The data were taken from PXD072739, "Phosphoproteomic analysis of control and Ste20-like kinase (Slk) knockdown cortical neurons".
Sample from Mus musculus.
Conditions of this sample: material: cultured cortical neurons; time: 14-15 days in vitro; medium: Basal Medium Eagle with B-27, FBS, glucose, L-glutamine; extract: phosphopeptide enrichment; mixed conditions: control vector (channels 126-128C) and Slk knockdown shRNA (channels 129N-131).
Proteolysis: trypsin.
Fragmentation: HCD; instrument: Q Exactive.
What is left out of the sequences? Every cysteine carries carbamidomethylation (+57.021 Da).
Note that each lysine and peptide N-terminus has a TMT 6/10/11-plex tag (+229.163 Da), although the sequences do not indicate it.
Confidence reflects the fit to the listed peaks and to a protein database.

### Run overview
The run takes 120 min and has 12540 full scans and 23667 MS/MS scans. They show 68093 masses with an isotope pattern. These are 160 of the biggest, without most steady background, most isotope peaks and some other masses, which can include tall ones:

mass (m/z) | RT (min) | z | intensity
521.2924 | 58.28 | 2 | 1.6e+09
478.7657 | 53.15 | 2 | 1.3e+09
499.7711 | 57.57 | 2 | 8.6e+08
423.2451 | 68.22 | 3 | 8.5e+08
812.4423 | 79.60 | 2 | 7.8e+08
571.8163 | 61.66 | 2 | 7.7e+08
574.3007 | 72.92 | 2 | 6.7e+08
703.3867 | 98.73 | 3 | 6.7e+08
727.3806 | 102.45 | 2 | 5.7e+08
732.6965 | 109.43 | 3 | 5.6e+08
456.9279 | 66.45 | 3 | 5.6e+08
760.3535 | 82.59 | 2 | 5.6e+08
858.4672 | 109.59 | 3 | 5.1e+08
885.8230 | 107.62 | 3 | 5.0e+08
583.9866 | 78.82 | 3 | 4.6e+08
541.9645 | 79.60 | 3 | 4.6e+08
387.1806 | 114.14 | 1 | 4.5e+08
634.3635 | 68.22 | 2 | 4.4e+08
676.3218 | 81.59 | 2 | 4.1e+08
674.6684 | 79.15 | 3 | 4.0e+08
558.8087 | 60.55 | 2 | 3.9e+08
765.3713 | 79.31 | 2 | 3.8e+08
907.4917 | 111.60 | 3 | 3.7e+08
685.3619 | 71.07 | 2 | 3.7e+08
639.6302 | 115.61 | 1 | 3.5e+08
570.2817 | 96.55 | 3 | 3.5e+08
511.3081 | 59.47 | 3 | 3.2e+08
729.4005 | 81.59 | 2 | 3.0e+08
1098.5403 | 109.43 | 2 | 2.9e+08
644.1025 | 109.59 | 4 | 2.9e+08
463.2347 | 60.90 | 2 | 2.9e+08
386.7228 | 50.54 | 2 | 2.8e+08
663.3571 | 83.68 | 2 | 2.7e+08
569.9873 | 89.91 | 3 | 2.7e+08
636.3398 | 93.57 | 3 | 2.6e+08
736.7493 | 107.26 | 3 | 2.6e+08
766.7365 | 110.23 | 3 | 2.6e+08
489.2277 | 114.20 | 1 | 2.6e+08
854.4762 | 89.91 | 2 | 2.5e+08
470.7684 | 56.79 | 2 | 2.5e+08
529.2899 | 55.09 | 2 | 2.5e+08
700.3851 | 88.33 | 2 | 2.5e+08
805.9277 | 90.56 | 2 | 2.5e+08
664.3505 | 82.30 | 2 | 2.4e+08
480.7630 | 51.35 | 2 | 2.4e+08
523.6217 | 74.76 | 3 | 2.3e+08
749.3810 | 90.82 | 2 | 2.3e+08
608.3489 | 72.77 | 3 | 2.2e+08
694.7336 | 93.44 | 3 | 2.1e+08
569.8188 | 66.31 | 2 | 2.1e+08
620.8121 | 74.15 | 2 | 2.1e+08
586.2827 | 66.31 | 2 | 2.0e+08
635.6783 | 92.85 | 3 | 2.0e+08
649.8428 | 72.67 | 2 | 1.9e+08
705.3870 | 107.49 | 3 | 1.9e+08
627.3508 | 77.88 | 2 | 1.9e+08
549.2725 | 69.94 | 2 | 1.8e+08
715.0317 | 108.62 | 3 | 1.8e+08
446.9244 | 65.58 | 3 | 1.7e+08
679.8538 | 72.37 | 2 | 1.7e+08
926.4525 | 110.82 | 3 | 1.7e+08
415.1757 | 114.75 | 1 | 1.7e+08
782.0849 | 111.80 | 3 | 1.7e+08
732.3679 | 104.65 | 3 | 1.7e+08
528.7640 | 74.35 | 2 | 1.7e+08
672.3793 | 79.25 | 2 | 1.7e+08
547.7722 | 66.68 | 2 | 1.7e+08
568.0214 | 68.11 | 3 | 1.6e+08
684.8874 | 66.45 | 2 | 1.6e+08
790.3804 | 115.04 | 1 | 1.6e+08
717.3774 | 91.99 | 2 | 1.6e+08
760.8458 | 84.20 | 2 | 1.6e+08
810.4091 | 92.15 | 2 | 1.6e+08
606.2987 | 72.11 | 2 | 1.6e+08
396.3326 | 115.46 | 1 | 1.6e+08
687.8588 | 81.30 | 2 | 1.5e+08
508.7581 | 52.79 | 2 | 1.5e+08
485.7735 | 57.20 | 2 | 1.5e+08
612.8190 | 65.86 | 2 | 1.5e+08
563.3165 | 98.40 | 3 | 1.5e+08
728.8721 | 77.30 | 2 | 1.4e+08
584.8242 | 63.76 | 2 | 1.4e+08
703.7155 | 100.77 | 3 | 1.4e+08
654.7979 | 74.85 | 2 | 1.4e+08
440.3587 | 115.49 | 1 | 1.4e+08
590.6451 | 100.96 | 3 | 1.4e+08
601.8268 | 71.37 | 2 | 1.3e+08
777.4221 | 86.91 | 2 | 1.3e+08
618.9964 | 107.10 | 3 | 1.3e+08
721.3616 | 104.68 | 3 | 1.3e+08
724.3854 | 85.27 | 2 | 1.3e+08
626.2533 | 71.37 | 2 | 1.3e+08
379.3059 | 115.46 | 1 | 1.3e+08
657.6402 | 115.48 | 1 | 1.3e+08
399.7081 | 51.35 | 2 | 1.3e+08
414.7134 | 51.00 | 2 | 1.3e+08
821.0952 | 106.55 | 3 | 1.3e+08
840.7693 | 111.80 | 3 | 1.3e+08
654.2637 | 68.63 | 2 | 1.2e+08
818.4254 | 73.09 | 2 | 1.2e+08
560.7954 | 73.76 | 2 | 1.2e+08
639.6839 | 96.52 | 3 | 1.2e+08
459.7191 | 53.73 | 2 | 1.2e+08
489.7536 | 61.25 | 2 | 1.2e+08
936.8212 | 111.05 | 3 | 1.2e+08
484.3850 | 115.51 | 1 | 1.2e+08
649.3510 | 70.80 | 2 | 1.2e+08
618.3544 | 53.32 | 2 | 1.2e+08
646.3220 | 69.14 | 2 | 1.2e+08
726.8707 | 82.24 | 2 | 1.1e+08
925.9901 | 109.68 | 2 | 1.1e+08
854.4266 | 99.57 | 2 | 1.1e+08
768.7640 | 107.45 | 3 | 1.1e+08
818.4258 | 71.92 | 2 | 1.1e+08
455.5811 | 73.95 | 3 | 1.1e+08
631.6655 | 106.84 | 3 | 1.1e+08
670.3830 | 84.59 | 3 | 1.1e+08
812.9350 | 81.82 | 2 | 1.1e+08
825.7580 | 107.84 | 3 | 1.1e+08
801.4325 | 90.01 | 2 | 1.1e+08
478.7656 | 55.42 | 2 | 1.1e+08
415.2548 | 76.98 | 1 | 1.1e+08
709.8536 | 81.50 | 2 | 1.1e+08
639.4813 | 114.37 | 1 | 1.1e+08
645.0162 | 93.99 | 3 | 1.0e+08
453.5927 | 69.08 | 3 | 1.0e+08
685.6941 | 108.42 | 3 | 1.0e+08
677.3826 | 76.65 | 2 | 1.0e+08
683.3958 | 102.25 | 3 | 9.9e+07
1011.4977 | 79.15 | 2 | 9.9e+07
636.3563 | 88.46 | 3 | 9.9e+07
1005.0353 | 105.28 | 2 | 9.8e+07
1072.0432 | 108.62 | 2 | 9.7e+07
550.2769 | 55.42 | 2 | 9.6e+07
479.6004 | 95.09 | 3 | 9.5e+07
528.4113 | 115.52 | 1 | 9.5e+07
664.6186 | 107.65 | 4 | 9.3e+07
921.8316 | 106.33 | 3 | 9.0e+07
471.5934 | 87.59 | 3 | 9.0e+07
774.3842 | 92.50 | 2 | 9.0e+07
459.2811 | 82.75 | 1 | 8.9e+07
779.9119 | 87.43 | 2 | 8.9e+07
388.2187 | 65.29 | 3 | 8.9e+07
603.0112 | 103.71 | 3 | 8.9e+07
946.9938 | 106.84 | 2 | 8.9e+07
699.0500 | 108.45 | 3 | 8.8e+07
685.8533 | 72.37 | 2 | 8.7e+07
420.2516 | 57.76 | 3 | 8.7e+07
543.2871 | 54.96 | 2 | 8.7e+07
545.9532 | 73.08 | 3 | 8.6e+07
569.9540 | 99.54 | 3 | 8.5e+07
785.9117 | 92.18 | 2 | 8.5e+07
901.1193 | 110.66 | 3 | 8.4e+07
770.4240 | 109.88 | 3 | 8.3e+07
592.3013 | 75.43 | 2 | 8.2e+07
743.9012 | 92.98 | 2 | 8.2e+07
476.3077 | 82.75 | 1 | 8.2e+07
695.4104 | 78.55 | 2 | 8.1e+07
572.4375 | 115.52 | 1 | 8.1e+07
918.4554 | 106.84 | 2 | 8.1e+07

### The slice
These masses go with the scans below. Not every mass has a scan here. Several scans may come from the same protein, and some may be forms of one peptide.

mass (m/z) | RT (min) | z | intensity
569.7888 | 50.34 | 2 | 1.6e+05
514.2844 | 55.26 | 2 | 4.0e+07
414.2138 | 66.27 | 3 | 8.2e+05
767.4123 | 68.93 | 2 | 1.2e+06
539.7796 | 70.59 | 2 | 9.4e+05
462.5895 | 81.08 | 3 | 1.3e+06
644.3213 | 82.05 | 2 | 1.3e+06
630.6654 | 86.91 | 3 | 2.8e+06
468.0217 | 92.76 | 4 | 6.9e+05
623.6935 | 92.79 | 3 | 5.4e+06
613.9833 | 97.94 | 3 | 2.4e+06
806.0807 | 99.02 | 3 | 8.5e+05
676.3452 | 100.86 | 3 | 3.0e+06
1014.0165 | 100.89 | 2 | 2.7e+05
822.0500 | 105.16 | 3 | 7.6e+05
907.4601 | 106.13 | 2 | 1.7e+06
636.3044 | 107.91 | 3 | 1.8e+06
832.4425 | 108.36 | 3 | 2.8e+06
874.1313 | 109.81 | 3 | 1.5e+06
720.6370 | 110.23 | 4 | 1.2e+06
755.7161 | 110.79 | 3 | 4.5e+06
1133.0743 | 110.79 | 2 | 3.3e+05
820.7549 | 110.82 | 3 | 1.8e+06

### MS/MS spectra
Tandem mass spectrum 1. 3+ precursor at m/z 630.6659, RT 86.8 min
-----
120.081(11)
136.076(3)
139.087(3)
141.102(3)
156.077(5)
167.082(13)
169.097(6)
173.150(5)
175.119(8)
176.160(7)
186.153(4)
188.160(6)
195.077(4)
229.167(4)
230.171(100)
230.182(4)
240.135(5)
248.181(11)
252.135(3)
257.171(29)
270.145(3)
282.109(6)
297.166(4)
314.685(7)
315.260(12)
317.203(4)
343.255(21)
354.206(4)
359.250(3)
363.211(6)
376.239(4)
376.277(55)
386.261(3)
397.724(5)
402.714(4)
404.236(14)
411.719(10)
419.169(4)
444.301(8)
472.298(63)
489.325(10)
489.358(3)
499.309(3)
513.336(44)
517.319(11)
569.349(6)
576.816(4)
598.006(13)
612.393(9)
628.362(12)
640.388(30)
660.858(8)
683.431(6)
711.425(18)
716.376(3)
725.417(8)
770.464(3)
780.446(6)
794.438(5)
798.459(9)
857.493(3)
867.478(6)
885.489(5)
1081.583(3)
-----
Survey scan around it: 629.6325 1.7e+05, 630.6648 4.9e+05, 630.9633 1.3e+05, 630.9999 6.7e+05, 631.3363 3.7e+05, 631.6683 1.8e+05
Explained peaks: y1+ at 376.28, y2+ at 513.34, y2++ at 257.17, y3+ at 628.36, y3++ at 314.69, y4+ at 725.42, y4++ at 363.21, b1+ at 343.26, b2+ at 472.30, b3+ at 569.35, b4+ at 640.39, b5+ at 711.43, b6+ at 798.46, b7+ at 885.49, y1-NH3+ at 359.25, y4-H2O++ at 354.21, y5-H3PO4+ at 794.44, y5-H3PO4++ at 397.72, y8-H3PO4+ at 1081.58, y9-H3PO4++ at 576.82, y11-H3PO4++ at 660.86, b6-H2O+ at 780.45, b7-H2O+ at 867.48, a1+ at 315.26, a2+ at 444.30, a4+ at 612.39, a5+ at 683.43, a6+ at 770.46, a7+ at 857.49, p-H3PO4+++ at 598.01, int. PA-CO at 141.10, int. PA at 169.10, int. PAA at 240.14, cleaved tag at 230.17
Best candidate: LEPAASSLS[+79.9663]PDHK [near certain]
Source protein: PALM2-AKAP2 fusion protein (Pakap, O54931)

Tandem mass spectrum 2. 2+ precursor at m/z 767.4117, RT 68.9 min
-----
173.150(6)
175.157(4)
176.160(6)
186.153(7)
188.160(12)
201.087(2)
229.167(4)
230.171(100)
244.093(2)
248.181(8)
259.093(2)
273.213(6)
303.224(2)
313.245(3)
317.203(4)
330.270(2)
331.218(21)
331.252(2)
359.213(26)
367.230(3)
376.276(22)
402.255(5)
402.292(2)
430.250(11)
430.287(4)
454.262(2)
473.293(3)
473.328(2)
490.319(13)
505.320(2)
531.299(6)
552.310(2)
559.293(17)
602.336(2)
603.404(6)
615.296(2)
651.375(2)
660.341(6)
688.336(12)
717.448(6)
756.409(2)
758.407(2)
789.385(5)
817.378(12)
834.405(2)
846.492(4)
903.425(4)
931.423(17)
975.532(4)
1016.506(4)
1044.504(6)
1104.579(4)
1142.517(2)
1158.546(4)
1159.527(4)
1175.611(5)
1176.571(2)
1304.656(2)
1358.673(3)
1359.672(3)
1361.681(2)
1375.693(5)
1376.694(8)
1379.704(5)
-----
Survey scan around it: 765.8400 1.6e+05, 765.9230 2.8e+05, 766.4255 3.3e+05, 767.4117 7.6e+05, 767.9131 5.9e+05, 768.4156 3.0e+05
Explained peaks: y1+ at 376.28, y2+ at 490.32, y3+ at 603.40, y4+ at 717.45, y5+ at 846.49, y6+ at 975.53, y7+ at 1104.58, y8+ at 1175.61, b1+ at 359.21, b2+ at 430.25, b3+ at 559.29, b4+ at 688.34, b5+ at 817.38, b6+ at 931.42, b7+ at 1044.50, b8+ at 1158.55, y2-NH3+ at 473.29, a1+ at 331.22, a2+ at 402.26, a3+ at 531.30, a4+ at 660.34, a5+ at 789.39, a6+ at 903.43, a7+ at 1016.51, p-H2O++ at 758.41, int. AE at 201.09, int. EN at 244.09, int. EE at 259.09, cleaved tag at 230.17
Best candidate: EAEEENLNK [near certain]
Source protein: Double-stranded RNA-binding protein Staufen homolog 1 (Stau1, Q9Z108)

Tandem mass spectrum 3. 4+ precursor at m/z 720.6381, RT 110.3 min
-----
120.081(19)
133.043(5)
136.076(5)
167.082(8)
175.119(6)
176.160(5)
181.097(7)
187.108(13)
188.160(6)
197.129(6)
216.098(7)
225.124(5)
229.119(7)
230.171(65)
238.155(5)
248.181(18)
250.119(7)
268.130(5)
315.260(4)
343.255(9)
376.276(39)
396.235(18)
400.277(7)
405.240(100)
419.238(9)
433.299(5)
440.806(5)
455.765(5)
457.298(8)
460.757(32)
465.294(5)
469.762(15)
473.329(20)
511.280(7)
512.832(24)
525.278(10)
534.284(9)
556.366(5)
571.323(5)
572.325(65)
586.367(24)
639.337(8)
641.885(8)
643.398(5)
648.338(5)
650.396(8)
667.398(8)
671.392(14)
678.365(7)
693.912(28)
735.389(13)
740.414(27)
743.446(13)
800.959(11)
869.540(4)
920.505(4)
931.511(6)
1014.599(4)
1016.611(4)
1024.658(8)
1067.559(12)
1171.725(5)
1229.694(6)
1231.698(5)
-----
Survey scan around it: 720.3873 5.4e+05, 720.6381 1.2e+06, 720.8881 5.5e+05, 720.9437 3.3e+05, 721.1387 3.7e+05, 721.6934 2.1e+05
Explained peaks: y1+ at 376.28, b4+ at 678.37, b6+ at 920.51, y7-H2O++ at 572.33, cleaved tag at 230.17
Best candidate: TLSM[+15.9949]IEEEIRAAQEREEELK as its M+1 isotope [toss-up]
Source protein: PALM2-AKAP2 fusion protein (Pakap, O54931), if the peptide is right

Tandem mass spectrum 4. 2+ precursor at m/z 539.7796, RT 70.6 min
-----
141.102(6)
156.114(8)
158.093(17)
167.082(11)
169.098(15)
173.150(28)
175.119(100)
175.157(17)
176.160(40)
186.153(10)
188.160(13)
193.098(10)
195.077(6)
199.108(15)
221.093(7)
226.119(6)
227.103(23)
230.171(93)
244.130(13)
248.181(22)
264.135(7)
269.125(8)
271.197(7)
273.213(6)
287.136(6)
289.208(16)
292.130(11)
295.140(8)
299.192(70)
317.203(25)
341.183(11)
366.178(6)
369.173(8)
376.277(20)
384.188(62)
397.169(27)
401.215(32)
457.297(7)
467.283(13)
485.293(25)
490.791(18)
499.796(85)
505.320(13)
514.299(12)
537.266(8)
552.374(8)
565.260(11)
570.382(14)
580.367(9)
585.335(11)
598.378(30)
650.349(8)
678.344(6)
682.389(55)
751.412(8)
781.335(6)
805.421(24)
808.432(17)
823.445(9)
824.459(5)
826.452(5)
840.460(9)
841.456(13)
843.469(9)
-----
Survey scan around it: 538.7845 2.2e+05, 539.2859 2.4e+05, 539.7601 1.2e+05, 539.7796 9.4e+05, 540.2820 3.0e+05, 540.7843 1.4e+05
Explained peaks: y1+ at 175.12, y3+ at 401.22, y4+ at 514.30, y5+ at 585.34, y6+ at 682.39, b1+ at 397.17, b3+ at 565.26, b4+ at 678.34, y1-NH3+ at 158.09, y2-NH3+ at 287.14, y3-NH3+ at 384.19, b3-H3PO4+ at 467.28, b4-H3PO4+ at 580.37, a1+ at 369.17, a3+ at 537.27, a4+ at 650.35, p-H3PO4++ at 490.79, cleaved tag at 230.17
Best candidate: S[+79.9663]PALPER [near certain]
Source protein: Retinoic acid-induced protein 1 (Rai1, Q61818) (or a close relative)

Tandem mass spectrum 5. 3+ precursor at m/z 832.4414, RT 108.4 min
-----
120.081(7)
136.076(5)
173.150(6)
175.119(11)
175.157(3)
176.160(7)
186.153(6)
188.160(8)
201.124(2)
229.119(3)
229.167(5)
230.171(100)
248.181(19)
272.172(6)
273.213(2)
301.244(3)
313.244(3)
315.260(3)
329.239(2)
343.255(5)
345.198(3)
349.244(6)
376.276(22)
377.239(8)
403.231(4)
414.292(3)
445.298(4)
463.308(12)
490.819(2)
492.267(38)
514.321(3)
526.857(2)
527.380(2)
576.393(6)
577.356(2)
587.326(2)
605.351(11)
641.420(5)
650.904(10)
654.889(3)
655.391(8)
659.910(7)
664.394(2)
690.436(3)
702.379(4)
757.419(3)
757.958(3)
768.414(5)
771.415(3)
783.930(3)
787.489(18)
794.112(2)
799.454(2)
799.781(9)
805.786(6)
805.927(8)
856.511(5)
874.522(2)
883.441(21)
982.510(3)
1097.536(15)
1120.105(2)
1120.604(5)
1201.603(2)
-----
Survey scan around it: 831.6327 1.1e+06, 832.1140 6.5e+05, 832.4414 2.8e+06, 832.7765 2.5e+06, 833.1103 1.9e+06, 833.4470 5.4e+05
Explained peaks: y1+ at 376.28, y2+ at 463.31, y3+ at 576.39, y4+ at 690.44, y5+ at 787.49, b1+ at 377.24, b2+ at 492.27, b3+ at 605.35, b4+ at 768.41, b5+ at 883.44, b6+ at 982.51, b7+ at 1097.54, b9++ at 771.42, y2-H2O+ at 445.30, y6-H3PO4+ at 856.51, y8-H3PO4++ at 650.90, y10-H3PO4++ at 757.96, b10-H3PO4++ at 805.93, a1+ at 349.24, a3+ at 577.36, p-H3PO4+++ at 799.78, int. LS at 201.12, int. DL at 229.12, Imm-F at 120.08, Imm-Y at 136.08, cleaved tag at 230.17
Best candidate: FDLYDVDSKS[+79.9663]PNLSK [very likely]; FDLYDVDS[+79.9663]KSPNLSK [long shot]
Source protein: Copine-8 (Cpne8, Q9DC53)

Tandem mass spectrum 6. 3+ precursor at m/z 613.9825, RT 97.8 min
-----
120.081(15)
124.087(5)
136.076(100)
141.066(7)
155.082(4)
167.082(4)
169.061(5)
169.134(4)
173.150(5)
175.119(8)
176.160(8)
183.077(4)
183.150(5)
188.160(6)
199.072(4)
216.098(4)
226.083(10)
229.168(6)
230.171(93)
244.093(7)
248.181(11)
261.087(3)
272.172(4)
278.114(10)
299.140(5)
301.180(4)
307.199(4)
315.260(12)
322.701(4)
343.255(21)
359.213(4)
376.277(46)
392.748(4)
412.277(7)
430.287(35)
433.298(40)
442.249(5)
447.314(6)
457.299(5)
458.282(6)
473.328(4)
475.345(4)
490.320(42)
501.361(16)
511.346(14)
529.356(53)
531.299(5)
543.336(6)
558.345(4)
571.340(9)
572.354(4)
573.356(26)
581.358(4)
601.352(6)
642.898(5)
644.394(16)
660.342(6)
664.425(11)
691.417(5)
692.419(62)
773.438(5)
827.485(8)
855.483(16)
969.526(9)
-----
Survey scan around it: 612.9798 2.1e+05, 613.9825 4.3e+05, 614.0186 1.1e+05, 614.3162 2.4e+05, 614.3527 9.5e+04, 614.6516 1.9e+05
Explained peaks: y1+ at 376.28, y2+ at 433.30, y3+ at 490.32, b1+ at 343.26, b2+ at 430.29, b3+ at 529.36, b4+ at 692.42, b5+ at 855.48, b6+ at 969.53, y4-H3PO4+ at 573.36, y5-H3PO4+ at 644.39, y5-H3PO4++ at 322.70, y6-H3PO4+ at 773.44, b2-H2O+ at 412.28, b3-H2O+ at 511.35, a1+ at 315.26, a3+ at 501.36, a4+ at 664.43, a5+ at 827.49, int. NE-CO at 216.10, int. NE-H2O at 226.08, int. NE at 244.09, int. YN at 278.11, Imm-Y at 136.08, cleaved tag at 230.17
Best candidate: ISVYYNEAT[+79.9663]GGK [near certain]
Source protein: Tubulin beta-5 chain (Tubb5, P99024)

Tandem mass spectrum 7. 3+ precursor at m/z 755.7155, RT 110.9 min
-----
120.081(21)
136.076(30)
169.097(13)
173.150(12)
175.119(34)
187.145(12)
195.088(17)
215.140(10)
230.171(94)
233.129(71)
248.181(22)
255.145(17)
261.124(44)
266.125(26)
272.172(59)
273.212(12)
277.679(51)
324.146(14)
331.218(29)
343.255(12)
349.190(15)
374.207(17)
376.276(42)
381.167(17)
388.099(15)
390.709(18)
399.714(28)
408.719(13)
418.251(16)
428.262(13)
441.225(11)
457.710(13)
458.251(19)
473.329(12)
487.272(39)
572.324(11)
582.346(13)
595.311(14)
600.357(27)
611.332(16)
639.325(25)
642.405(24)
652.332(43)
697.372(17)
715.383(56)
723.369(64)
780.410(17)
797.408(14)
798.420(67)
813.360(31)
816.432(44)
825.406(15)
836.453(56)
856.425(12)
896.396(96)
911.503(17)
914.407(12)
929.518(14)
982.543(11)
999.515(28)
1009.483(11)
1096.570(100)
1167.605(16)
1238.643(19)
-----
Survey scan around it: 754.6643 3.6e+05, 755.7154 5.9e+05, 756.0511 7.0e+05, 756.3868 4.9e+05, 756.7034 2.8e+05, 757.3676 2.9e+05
Explained peaks: y1+ at 175.12, y2+ at 272.17, y3+ at 458.25, y4+ at 595.31, y5+ at 652.33, y6+ at 723.37, y7+ at 836.45, y8+ at 999.52, y9+ at 1096.57, y10+ at 1167.61, y11+ at 1238.64, b1+ at 331.22, b2+ at 418.25, b5+ at 813.36, b6+ at 914.41, y2-NH3+ at 255.15, y3-NH3+ at 441.23, b3-H3PO4+ at 487.27, b4-H3PO4+ at 600.36, b5-H3PO4+ at 715.38, b6-H3PO4+ at 816.43, b6-H2O+ at 896.40, b7-H3PO4+ at 929.52, b7-H2O+ at 1009.48, int. AP at 169.10, int. TL-CO at 187.15, int. GH at 195.09, int. TL at 215.14, int. PY-CO at 233.13, int. PY at 261.12, int. AGH at 266.13, int. HW at 324.15, int. PYL at 374.21, int. GHW at 381.17, int. PYLAGH at 639.33, Imm-Y at 136.08, cleaved tag at 230.17
Best candidate: TSS[+79.9663]LDTLAAPYLAGHWPR [very likely]; TS[+79.9663]SLDTLAAPYLAGHWPR [long shot]
Source protein: Protein FAM117B (Fam117b, Q3U3E2)

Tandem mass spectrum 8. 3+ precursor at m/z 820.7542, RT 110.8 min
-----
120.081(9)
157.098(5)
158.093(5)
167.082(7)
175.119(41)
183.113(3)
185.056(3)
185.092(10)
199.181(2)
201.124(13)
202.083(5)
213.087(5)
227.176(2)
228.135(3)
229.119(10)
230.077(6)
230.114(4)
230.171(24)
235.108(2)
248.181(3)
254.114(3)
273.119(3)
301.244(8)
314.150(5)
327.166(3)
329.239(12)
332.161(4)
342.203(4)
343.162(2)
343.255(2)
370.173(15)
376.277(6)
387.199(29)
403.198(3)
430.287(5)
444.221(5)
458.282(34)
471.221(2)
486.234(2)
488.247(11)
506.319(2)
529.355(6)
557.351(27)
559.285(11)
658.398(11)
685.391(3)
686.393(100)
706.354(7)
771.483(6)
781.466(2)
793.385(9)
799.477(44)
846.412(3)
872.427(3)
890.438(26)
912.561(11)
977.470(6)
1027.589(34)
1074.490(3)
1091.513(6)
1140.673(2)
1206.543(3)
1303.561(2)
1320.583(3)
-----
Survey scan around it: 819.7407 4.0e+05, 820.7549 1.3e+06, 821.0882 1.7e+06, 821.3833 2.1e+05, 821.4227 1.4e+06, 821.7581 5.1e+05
Explained peaks: y1+ at 175.12, y3+ at 387.20, y4+ at 488.25, y5+ at 559.29, y6+ at 706.35, y7+ at 793.39, y8+ at 890.44, y9+ at 977.47, y10+ at 1091.51, y11+ at 1206.54, y12+ at 1320.58, b1+ at 329.24, b2+ at 458.28, b3+ at 557.35, b4+ at 686.39, b5+ at 799.48, b6+ at 912.56, b7+ at 1027.59, b8+ at 1140.67, y1-NH3+ at 158.09, y2-NH3+ at 273.12, y3-NH3+ at 370.17, y4-NH3+ at 471.22, y8-H2O+ at 872.43, y10-NH3+ at 1074.49, y12-NH3+ at 1303.56, b5-H2O+ at 781.47, a1+ at 301.24, a2+ at 430.29, a3+ at 529.36, a4+ at 658.40, a5+ at 771.48, int. SP-CO at 157.10, int. SP-H2O at 167.08, int. SP at 185.09, int. IL-CO at 199.18, int. EV-CO at 201.12, int. NS at 202.08, int. PD at 213.09, int. IL at 227.18, int. LN at 228.14, int. EV at 229.12, int. ND at 230.08, int. SF at 235.11, int. PSF-H2O at 314.15, int. PSF at 332.16, int. VEI at 342.20, int. DLN at 343.16, int. PSFA at 403.20, Imm-F at 120.08, cleaved tag at 230.17
Best candidate: VEVEILDLNDNSPSFATPDR [near certain]
Source protein: Protocadherin gamma-C5 (Pcdhgc5, Q91XW9)

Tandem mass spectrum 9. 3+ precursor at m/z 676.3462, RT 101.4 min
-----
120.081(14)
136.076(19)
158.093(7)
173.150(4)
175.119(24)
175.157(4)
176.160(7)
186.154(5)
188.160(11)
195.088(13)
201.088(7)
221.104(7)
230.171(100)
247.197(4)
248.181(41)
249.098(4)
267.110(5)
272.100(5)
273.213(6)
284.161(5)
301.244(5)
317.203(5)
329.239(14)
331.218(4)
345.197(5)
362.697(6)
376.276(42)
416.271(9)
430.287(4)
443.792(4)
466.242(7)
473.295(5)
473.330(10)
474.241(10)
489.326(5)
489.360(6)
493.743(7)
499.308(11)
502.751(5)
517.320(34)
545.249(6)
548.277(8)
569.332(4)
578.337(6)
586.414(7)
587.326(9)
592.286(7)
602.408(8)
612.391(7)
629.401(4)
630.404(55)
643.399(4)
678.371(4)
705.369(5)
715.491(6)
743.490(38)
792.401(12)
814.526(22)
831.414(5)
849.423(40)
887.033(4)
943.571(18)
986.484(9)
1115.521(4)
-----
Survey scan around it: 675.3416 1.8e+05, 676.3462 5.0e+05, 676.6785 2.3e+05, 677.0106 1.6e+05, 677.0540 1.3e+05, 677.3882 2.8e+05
Explained peaks: y1+ at 175.12, y4+ at 466.24, b1+ at 329.24, b2+ at 416.27, b3+ at 517.32, b4+ at 630.40, b5+ at 743.49, b6+ at 814.53, b7+ at 943.57, b9++ at 569.33, y1-NH3+ at 158.09, y6-H3PO4+ at 592.29, y7-H3PO4+ at 705.37, y8-H3PO4+ at 792.40, y9-H3PO4+ at 849.42, y10-H3PO4+ at 986.48, y10-H3PO4++ at 493.74, y11-H3PO4+ at 1115.52, b3-H2O+ at 499.31, b4-H2O+ at 612.39, a1+ at 301.24, a3+ at 489.33, a4+ at 602.41, a5+ at 715.49, int. HG at 195.09, int. AE at 201.09, int. EH-H2O at 249.10, int. EH at 267.11, Imm-Y at 136.08, cleaved tag at 230.17
Best candidate: VSTLLAEHGSLGS[+79.9663]GAYR [very likely]
Source protein: Ephrin type-A receptor 5 (Epha5, Q60629)

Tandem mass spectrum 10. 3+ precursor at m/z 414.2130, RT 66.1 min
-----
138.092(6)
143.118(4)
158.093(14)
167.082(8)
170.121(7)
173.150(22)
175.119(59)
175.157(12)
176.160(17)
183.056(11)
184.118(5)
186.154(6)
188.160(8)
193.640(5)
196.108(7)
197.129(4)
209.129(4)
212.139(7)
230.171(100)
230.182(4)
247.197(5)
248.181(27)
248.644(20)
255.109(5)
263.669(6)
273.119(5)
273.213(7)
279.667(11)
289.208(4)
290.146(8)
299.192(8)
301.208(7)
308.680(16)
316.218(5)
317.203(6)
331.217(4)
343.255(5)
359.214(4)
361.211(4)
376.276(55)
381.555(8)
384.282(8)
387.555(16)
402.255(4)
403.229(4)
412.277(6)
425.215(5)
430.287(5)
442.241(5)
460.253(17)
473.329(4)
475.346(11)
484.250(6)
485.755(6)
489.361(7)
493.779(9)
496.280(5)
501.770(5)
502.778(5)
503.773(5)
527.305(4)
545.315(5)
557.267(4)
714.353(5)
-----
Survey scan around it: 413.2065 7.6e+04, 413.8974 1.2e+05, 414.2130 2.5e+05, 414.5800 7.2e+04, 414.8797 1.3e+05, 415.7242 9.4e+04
Explained peaks: y1+ at 175.12, y2+ at 290.15, y3+ at 403.23, y4+ at 460.25, y5++ at 308.68, y1-NH3+ at 158.09, y2-NH3+ at 273.12, y4-H2O+ at 442.24, y6-NH3+ at 714.35, b2-H3PO4+ at 412.28, b3-H3PO4+ at 527.31, p-H3PO4+++ at 381.56, cleaved tag at 230.17
Best candidate: S[+79.9663]IDRGLDR [near certain]
Source protein: Pre-mRNA-splicing factor 38B (Prpf38b, Q80SY5)

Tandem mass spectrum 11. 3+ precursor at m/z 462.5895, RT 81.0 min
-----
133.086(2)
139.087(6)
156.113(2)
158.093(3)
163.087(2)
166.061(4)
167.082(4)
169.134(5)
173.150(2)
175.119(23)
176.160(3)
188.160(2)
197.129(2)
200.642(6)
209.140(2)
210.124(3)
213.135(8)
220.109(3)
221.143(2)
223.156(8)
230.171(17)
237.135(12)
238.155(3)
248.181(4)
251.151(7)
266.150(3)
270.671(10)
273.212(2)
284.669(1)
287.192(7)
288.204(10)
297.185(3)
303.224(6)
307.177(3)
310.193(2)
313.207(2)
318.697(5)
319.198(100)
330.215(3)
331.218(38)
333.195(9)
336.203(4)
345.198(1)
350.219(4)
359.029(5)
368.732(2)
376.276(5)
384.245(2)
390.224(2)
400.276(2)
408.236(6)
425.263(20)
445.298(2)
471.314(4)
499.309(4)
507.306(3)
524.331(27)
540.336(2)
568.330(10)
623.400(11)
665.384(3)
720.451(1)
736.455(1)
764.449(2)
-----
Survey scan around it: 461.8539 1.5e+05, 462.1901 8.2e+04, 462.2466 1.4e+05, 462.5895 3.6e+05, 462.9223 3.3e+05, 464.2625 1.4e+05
Explained peaks: y1+ at 175.12, y2+ at 288.20, y3+ at 425.26, y3++ at 213.14, y4+ at 524.33, y5+ at 623.40, y6+ at 720.45, b1+ at 331.22, b3+ at 499.31, y1-NH3+ at 158.09, y3-NH3+ at 408.24, y4-NH3+ at 507.31, b4-H3PO4+ at 568.33, b5-H3PO4+ at 665.38, b6-H3PO4+ at 764.45, a1+ at 303.22, a2+ at 400.28, a3+ at 471.31, int. VVH at 336.20, int. VHI at 350.22, cleaved tag at 230.17
Best candidate: TPAS[+79.9663]PVVHIR [near certain]
Source protein: Heterogeneous nuclear ribonucleoprotein L (Hnrnpl, Q8R081)

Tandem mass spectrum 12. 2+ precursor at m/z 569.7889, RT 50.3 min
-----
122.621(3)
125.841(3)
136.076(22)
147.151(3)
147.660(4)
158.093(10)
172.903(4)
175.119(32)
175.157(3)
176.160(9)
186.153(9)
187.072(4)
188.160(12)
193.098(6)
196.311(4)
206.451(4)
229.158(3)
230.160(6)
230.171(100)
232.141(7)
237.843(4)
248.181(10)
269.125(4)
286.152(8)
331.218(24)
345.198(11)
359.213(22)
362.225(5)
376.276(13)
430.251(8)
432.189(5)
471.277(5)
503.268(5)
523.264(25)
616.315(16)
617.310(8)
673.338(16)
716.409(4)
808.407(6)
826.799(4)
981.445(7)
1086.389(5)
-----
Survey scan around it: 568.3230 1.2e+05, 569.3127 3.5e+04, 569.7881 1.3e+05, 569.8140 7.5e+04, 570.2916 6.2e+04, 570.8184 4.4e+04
Explained peaks: y1+ at 175.12, y4+ at 523.26, b1+ at 359.21, b2+ at 430.25, b4+ at 616.32, b5+ at 673.34, y1-NH3+ at 158.09, y2-NH3+ at 286.15, a1+ at 331.22, Imm-Y at 136.08, cleaved tag at 230.17
Best candidate: EAADGYQR [likely]
Source protein: Stress-induced-phosphoprotein 1 (Stip1, Q60864), if the peptide is right

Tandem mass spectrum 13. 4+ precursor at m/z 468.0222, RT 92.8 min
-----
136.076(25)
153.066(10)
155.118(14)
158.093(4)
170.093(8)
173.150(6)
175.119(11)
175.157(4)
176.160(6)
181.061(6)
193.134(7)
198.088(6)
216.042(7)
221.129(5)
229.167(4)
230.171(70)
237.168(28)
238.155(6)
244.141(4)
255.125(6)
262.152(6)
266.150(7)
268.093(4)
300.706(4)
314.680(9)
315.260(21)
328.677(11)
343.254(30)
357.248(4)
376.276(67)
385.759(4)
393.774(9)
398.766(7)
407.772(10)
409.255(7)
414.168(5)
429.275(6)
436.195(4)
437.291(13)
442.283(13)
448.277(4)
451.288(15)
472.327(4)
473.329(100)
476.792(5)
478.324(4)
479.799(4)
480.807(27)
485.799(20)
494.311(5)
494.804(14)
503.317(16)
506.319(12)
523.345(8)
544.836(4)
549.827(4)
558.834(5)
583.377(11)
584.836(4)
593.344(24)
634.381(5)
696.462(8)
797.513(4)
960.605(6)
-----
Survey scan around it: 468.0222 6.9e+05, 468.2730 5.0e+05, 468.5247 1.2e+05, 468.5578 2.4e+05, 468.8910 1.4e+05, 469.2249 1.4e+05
Explained peaks: y1+ at 376.28, y2+ at 473.33, y2++ at 237.17, b3++ at 300.71, b4++ at 357.25, b5++ at 407.77, b3-NH3+ at 583.38, b4-NH3+ at 696.46, b5-NH3+ at 797.51, b5-H2O++ at 398.77, b6-H3PO4++ at 442.28, b7-H3PO4++ at 485.80, b8-H3PO4++ at 549.83, b9-H3PO4++ at 593.34, int. LTLT at 429.28, cleaved tag at 230.17
Best candidate: RLTLTS[+79.9663]SQSLPK [long shot]; RLTLTSS[+79.9663]QSLPK [long shot]; RLTLTSSQS[+79.9663]LPK [long shot]; RLTLT[+79.9663]SSQSLPK [long shot]
Source protein: Hyccin (Hycc1, Q6P9N1)

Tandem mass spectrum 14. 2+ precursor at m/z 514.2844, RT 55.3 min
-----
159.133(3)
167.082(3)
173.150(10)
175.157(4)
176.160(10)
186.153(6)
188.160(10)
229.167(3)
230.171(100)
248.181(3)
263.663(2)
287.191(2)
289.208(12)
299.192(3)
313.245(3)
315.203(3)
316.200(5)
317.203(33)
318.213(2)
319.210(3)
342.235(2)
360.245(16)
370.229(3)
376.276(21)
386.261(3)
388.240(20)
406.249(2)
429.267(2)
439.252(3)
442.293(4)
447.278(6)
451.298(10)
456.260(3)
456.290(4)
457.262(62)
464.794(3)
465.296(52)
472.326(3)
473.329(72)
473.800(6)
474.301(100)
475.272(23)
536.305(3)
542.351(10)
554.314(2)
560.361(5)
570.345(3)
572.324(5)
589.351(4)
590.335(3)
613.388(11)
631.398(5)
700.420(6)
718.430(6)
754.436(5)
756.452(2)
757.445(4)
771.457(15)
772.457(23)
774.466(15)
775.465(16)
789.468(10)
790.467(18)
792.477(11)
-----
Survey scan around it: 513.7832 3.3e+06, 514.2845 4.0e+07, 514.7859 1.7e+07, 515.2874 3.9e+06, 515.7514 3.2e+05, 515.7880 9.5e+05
Explained peaks: none made
Best candidate: none found

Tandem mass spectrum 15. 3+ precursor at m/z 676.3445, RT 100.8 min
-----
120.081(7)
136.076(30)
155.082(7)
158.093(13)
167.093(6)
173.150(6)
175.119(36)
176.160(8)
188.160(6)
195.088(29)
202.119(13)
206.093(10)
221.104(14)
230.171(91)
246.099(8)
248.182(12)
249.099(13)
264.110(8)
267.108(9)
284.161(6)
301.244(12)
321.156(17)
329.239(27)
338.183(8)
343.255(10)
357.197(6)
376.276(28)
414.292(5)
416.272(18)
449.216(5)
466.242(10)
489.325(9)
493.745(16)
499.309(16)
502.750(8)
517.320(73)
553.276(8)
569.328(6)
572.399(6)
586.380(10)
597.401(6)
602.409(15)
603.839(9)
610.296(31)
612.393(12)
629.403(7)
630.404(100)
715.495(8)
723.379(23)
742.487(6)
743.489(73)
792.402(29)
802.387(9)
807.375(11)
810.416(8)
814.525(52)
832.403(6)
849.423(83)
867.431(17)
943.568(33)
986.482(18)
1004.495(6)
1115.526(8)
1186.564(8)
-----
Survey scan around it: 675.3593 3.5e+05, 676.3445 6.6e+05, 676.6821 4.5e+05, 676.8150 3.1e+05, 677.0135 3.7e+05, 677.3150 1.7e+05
The same precursor as scan 9. A modification may sit on another residue here, which would move the fragments between the two sites. The peaks in common include scan 9's b3+, b4+, b5+, b6+, b7+, b9++, y1+ and y4+.
Explained peaks: y1+ at 175.12, y2+ at 338.18, y4+ at 466.24, y5+ at 553.28, y6+ at 610.30, y7+ at 723.38, b1+ at 329.24, b2+ at 416.27, b3+ at 517.32, b4+ at 630.40, b5+ at 743.49, b6+ at 814.53, b7+ at 943.57, b9++ at 569.33, y1-NH3+ at 158.09, y2-NH3+ at 321.16, y4-NH3+ at 449.22, y8-H3PO4+ at 792.40, y9-H3PO4+ at 849.42, y10-H3PO4+ at 986.48, y10-H3PO4++ at 493.75, y11-H3PO4+ at 1115.53, y12-H3PO4+ at 1186.56, b3-H2O+ at 499.31, b4-H2O+ at 612.39, b10-H3PO4++ at 603.84, a1+ at 301.24, a3+ at 489.33, a4+ at 602.41, a5+ at 715.50, int. HG-CO at 167.09, int. HG at 195.09, int. EH-H2O at 249.10, int. EH at 267.11, Imm-Y at 136.08, cleaved tag at 230.17
Best candidate: VSTLLAEHGS[+79.9663]LGSGAYR [near certain]
Source protein: Ephrin type-A receptor 5 (Epha5, Q60629)

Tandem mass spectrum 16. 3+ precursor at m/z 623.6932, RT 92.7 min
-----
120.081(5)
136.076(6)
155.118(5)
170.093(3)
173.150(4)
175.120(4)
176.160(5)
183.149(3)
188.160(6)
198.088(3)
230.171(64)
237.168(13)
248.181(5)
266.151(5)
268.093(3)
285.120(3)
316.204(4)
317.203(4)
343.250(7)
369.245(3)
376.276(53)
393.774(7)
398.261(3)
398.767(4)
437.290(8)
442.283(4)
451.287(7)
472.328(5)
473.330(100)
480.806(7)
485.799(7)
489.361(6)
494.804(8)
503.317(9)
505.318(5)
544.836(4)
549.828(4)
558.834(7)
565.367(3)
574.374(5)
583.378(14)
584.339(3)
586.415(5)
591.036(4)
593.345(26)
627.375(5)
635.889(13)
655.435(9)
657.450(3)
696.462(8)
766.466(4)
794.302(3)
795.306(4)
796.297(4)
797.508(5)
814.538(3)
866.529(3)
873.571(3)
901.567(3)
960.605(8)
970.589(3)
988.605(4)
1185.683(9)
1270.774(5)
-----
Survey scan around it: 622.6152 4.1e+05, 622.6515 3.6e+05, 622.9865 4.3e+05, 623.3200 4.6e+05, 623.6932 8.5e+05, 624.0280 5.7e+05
Explained peaks: y1+ at 376.28, y2+ at 473.33, y2++ at 237.17, y3+ at 586.42, b5+ at 814.54, b6+ at 901.57, b6++ at 451.29, b7+ at 988.61, b7++ at 494.80, b8++ at 558.83, y4-H3PO4+ at 655.44, b3-NH3+ at 583.38, b4-NH3+ at 696.46, b5-NH3+ at 797.51, b5-H2O++ at 398.77, b6-H2O++ at 442.28, b7-H2O+ at 970.59, b7-H2O++ at 485.80, b8-H2O++ at 549.83, b9-H3PO4+ at 1185.68, b9-H3PO4++ at 593.35, a6+ at 873.57, a7+ at 960.61, p-H3PO4+++ at 591.04, cleaved tag at 230.17
Best candidate: RLTLTSSQS[+79.9663]LPK [very likely]
Source protein: Hyccin (Hycc1, Q6P9N1)

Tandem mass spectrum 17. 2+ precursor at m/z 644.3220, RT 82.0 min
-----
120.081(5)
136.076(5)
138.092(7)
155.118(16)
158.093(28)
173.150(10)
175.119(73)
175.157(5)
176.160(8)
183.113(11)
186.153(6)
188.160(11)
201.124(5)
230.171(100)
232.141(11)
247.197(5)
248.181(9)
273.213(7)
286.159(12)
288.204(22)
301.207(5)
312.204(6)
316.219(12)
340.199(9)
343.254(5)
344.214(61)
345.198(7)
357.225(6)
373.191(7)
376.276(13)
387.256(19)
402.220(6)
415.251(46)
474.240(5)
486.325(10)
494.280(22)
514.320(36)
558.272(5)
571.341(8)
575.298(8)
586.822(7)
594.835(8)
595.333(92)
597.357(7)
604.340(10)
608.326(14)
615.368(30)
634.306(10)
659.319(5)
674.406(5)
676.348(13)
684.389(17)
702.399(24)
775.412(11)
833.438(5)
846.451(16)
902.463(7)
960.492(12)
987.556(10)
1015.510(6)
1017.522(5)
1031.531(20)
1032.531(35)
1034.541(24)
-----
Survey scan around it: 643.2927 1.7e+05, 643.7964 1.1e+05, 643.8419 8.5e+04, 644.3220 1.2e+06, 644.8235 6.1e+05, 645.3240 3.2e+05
Explained peaks: y1+ at 175.12, y2+ at 288.20, b1+ at 344.21, b2+ at 415.25, b3+ at 514.32, b4+ at 615.37, b5+ at 702.40, b6+ at 833.44, y1-NH3+ at 158.09, y3-H3PO4+ at 357.23, y5-H3PO4+ at 575.30, y6-H3PO4+ at 676.35, y7-H3PO4+ at 775.41, y8-H3PO4+ at 846.45, b4-H2O+ at 597.36, b5-H2O+ at 684.39, b7-H3PO4+ at 902.46, a1+ at 316.22, a2+ at 387.26, a3+ at 486.33, a5+ at 674.41, p-H3PO4++ at 595.33, int. VT-H2O at 183.11, int. VT at 201.12, cleaved tag at 230.17
Best candidate: NAVTSMS[+79.9663]IR [near certain]
Source protein: Hyccin (Hycc1, Q6P9N1)

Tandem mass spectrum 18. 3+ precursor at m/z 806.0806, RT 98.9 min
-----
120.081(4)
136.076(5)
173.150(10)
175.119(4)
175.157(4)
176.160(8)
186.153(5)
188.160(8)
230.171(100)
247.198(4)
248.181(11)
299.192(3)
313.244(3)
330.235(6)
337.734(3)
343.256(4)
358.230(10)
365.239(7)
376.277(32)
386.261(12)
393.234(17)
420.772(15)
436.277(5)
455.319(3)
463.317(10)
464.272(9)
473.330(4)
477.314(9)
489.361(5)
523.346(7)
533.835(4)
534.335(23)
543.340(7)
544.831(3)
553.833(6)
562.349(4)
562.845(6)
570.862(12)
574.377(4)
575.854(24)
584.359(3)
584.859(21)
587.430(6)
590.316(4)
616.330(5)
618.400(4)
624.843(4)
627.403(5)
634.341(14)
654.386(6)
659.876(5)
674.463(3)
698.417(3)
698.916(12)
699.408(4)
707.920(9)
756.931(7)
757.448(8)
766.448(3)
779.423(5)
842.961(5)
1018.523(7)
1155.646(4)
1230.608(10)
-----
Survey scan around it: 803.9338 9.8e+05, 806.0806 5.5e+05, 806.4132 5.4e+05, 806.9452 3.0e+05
Explained peaks: y1+ at 376.28, y2+ at 523.35, y3+ at 654.39, b1+ at 393.23, b2+ at 464.27, b6++ at 553.83, b8++ at 659.88, b4-H2O+ at 634.34, b6-H2O++ at 544.83, a1+ at 365.24, a2+ at 436.28, Imm-F at 120.08, Imm-Y at 136.08, cleaved tag at 230.17
Best candidate: YATSPKPN[+0.9840]NS[+79.9663]YMFK [toss-up]; YATS[+79.9663]PKPNNSYMFK as its M+1 isotope [long shot]; YATSPKPNN[+0.9840]S[+79.9663]YMFK [long shot]
Source protein: Protein FAM117B (Fam117b, Q3U3E2), if the peptide is right

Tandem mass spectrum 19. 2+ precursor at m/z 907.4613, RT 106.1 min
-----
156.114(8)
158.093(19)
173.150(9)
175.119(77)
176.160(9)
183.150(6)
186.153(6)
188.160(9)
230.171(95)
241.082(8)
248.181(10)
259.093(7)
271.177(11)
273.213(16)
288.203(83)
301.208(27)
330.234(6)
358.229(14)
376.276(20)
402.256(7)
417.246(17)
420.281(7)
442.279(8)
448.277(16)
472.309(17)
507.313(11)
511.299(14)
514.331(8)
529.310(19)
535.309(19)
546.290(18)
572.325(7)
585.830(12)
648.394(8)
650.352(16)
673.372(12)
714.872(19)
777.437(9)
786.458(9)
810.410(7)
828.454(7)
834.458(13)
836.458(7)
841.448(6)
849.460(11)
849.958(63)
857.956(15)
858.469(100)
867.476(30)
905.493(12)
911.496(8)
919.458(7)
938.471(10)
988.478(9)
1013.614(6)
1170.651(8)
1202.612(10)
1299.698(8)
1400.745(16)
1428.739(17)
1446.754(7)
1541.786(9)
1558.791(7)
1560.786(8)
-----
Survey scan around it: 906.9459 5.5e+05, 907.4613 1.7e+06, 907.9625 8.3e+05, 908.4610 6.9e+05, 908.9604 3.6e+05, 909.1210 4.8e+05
Explained peaks: y1+ at 175.12, y2+ at 288.20, y3+ at 417.25, y4+ at 546.29, y7+ at 919.46, b1+ at 358.23, b2+ at 514.33, y1-NH3+ at 158.09, y2-NH3+ at 271.18, y8-H3PO4+ at 988.48, y10-H3PO4+ at 1202.61, b8-H3PO4+ at 1170.65, b8-H3PO4++ at 585.83, b9-H3PO4+ at 1299.70, b9-H3PO4++ at 650.35, b10-H3PO4+ at 1428.74, b10-H3PO4++ at 714.87, a1+ at 330.23, p-H3PO4++ at 858.47, int. EE-H2O at 241.08, int. EE at 259.09, cleaved tag at 230.17
Best candidate: QRTLS[+79.9663]MIEEEIR [very likely]; QRT[+79.9663]LSMIEEEIR [long shot]
Source protein: PALM2-AKAP2 fusion protein (Pakap, O54931)

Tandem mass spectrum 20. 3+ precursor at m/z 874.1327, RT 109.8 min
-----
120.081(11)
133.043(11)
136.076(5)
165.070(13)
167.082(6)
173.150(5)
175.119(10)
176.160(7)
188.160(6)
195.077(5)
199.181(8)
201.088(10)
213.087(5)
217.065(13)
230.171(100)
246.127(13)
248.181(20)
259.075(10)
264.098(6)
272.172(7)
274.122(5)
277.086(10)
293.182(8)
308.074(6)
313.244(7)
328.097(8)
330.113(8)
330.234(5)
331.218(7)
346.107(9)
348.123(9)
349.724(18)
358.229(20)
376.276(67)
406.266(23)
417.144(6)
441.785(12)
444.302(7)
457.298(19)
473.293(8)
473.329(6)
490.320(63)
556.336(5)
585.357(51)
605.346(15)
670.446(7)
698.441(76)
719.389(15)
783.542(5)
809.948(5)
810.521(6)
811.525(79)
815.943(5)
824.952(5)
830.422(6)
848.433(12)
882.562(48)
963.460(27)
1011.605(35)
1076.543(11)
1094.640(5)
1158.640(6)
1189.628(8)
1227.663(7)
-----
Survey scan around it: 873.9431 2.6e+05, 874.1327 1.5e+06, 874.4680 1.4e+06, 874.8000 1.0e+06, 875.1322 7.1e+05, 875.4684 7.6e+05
Explained peaks: y1+ at 376.28, y2+ at 490.32, y3+ at 605.35, y4+ at 719.39, y5+ at 848.43, y6+ at 963.46, y7+ at 1076.54, y8+ at 1189.63, b1+ at 358.23, b2+ at 457.30, b3+ at 585.36, b4+ at 698.44, b5+ at 811.53, b6+ at 882.56, b7+ at 1011.61, b8+ at 1158.64, y2-NH3+ at 473.29, y5-H2O+ at 830.42, b8-CH4SO+ at 1094.64, a1+ at 330.23, a4+ at 670.45, int. AE at 201.09, int. CI-CO at 246.13, int. EM[+15.9949]-H2O at 259.08, int. CI at 274.12, int. EM[+15.9949] at 277.09, int. M[+15.9949]C at 308.07, int. AEM[+15.9949]-H2O at 330.11, int. AEM[+15.9949] at 348.12, Imm-C(cam) at 133.04, cleaved tag at 230.17
Best candidate: QVQLLAEM[+15.9949]CILIDENDNK [near certain]
Source protein: Isopentenyl-diphosphate Delta-isomerase 1 (Idi1, P58044)

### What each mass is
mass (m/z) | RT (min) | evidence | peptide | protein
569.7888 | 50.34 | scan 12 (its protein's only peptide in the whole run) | EAADGYQR (uncertain) | Stip1, if the peptide is right (rests on one peptide)
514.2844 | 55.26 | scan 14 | no label | -
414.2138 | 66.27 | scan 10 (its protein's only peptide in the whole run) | S[+79.9663]IDRGLDR | Prpf38b (rests on one peptide)
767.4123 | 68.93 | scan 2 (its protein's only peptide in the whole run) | EAEEENLNK | Stau1 (rests on one peptide)
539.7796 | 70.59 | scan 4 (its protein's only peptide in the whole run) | S[+79.9663]PALPER | Rai1 (or a close relative) (rests on one peptide)
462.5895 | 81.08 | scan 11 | TPAS[+79.9663]PVVHIR | Hnrnpl
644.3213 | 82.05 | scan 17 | NAVTSMS[+79.9663]IR | Hycc1
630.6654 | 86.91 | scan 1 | LEPAASSLS[+79.9663]PDHK | Pakap
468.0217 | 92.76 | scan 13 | RLTLTS[+79.9663]SQSLPK (site uncertain) | Hycc1
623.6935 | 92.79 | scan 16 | RLTLTSSQS[+79.9663]LPK | Hycc1
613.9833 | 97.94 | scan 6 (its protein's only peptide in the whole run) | ISVYYNEAT[+79.9663]GGK | Tubb5 (rests on one peptide)
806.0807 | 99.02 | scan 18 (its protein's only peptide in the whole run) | YATSPKPN[+0.9840]NS[+79.9663]YMFK (only a guess) | Fam117b, if the peptide is right (rests on one peptide)
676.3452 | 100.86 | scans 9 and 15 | VSTLLAEHGS[+79.9663]LGSGAYR | Epha5
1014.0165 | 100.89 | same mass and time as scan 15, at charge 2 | VSTLLAEHGS[+79.9663]LGSGAYR | Epha5
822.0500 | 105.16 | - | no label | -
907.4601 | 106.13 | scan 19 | QRTLS[+79.9663]MIEEEIR (site uncertain) | Pakap
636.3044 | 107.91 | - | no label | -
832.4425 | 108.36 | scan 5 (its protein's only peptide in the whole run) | FDLYDVDSKS[+79.9663]PNLSK (site uncertain) | Cpne8 (rests on one peptide)
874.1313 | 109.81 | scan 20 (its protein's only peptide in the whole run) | QVQLLAEM[+15.9949]CILIDENDNK | Idi1 (rests on one peptide)
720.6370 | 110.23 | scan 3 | TLSM[+15.9949]IEEEIRAAQEREEELK as its M+1 isotope (uncertain) | Pakap, if the peptide is right
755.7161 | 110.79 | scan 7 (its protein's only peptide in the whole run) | TSS[+79.9663]LDTLAAPYLAGHWPR (site uncertain) | Fam117b (rests on one peptide)
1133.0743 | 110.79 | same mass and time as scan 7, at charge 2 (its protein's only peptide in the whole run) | TSS[+79.9663]LDTLAAPYLAGHWPR (site uncertain) | Fam117b (rests on one peptide)
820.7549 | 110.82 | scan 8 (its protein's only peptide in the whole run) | VEVEILDLNDNSPSFATPDR | Pcdhgc5 (rests on one peptide)

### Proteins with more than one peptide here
- Scans 1 and 19: 2 peptides of PALM2-AKAP2 fusion protein (Pakap, O54931). These scans cover residues 183-195 and 932-943 of its 1089 residues. Scan 3 may belong here too.
- Scans 13, 16 and 17: 2 peptides of Hyccin (Hycc1, Q6P9N1). These scans cover residues 315-323 and 425-436 of its 521 residues.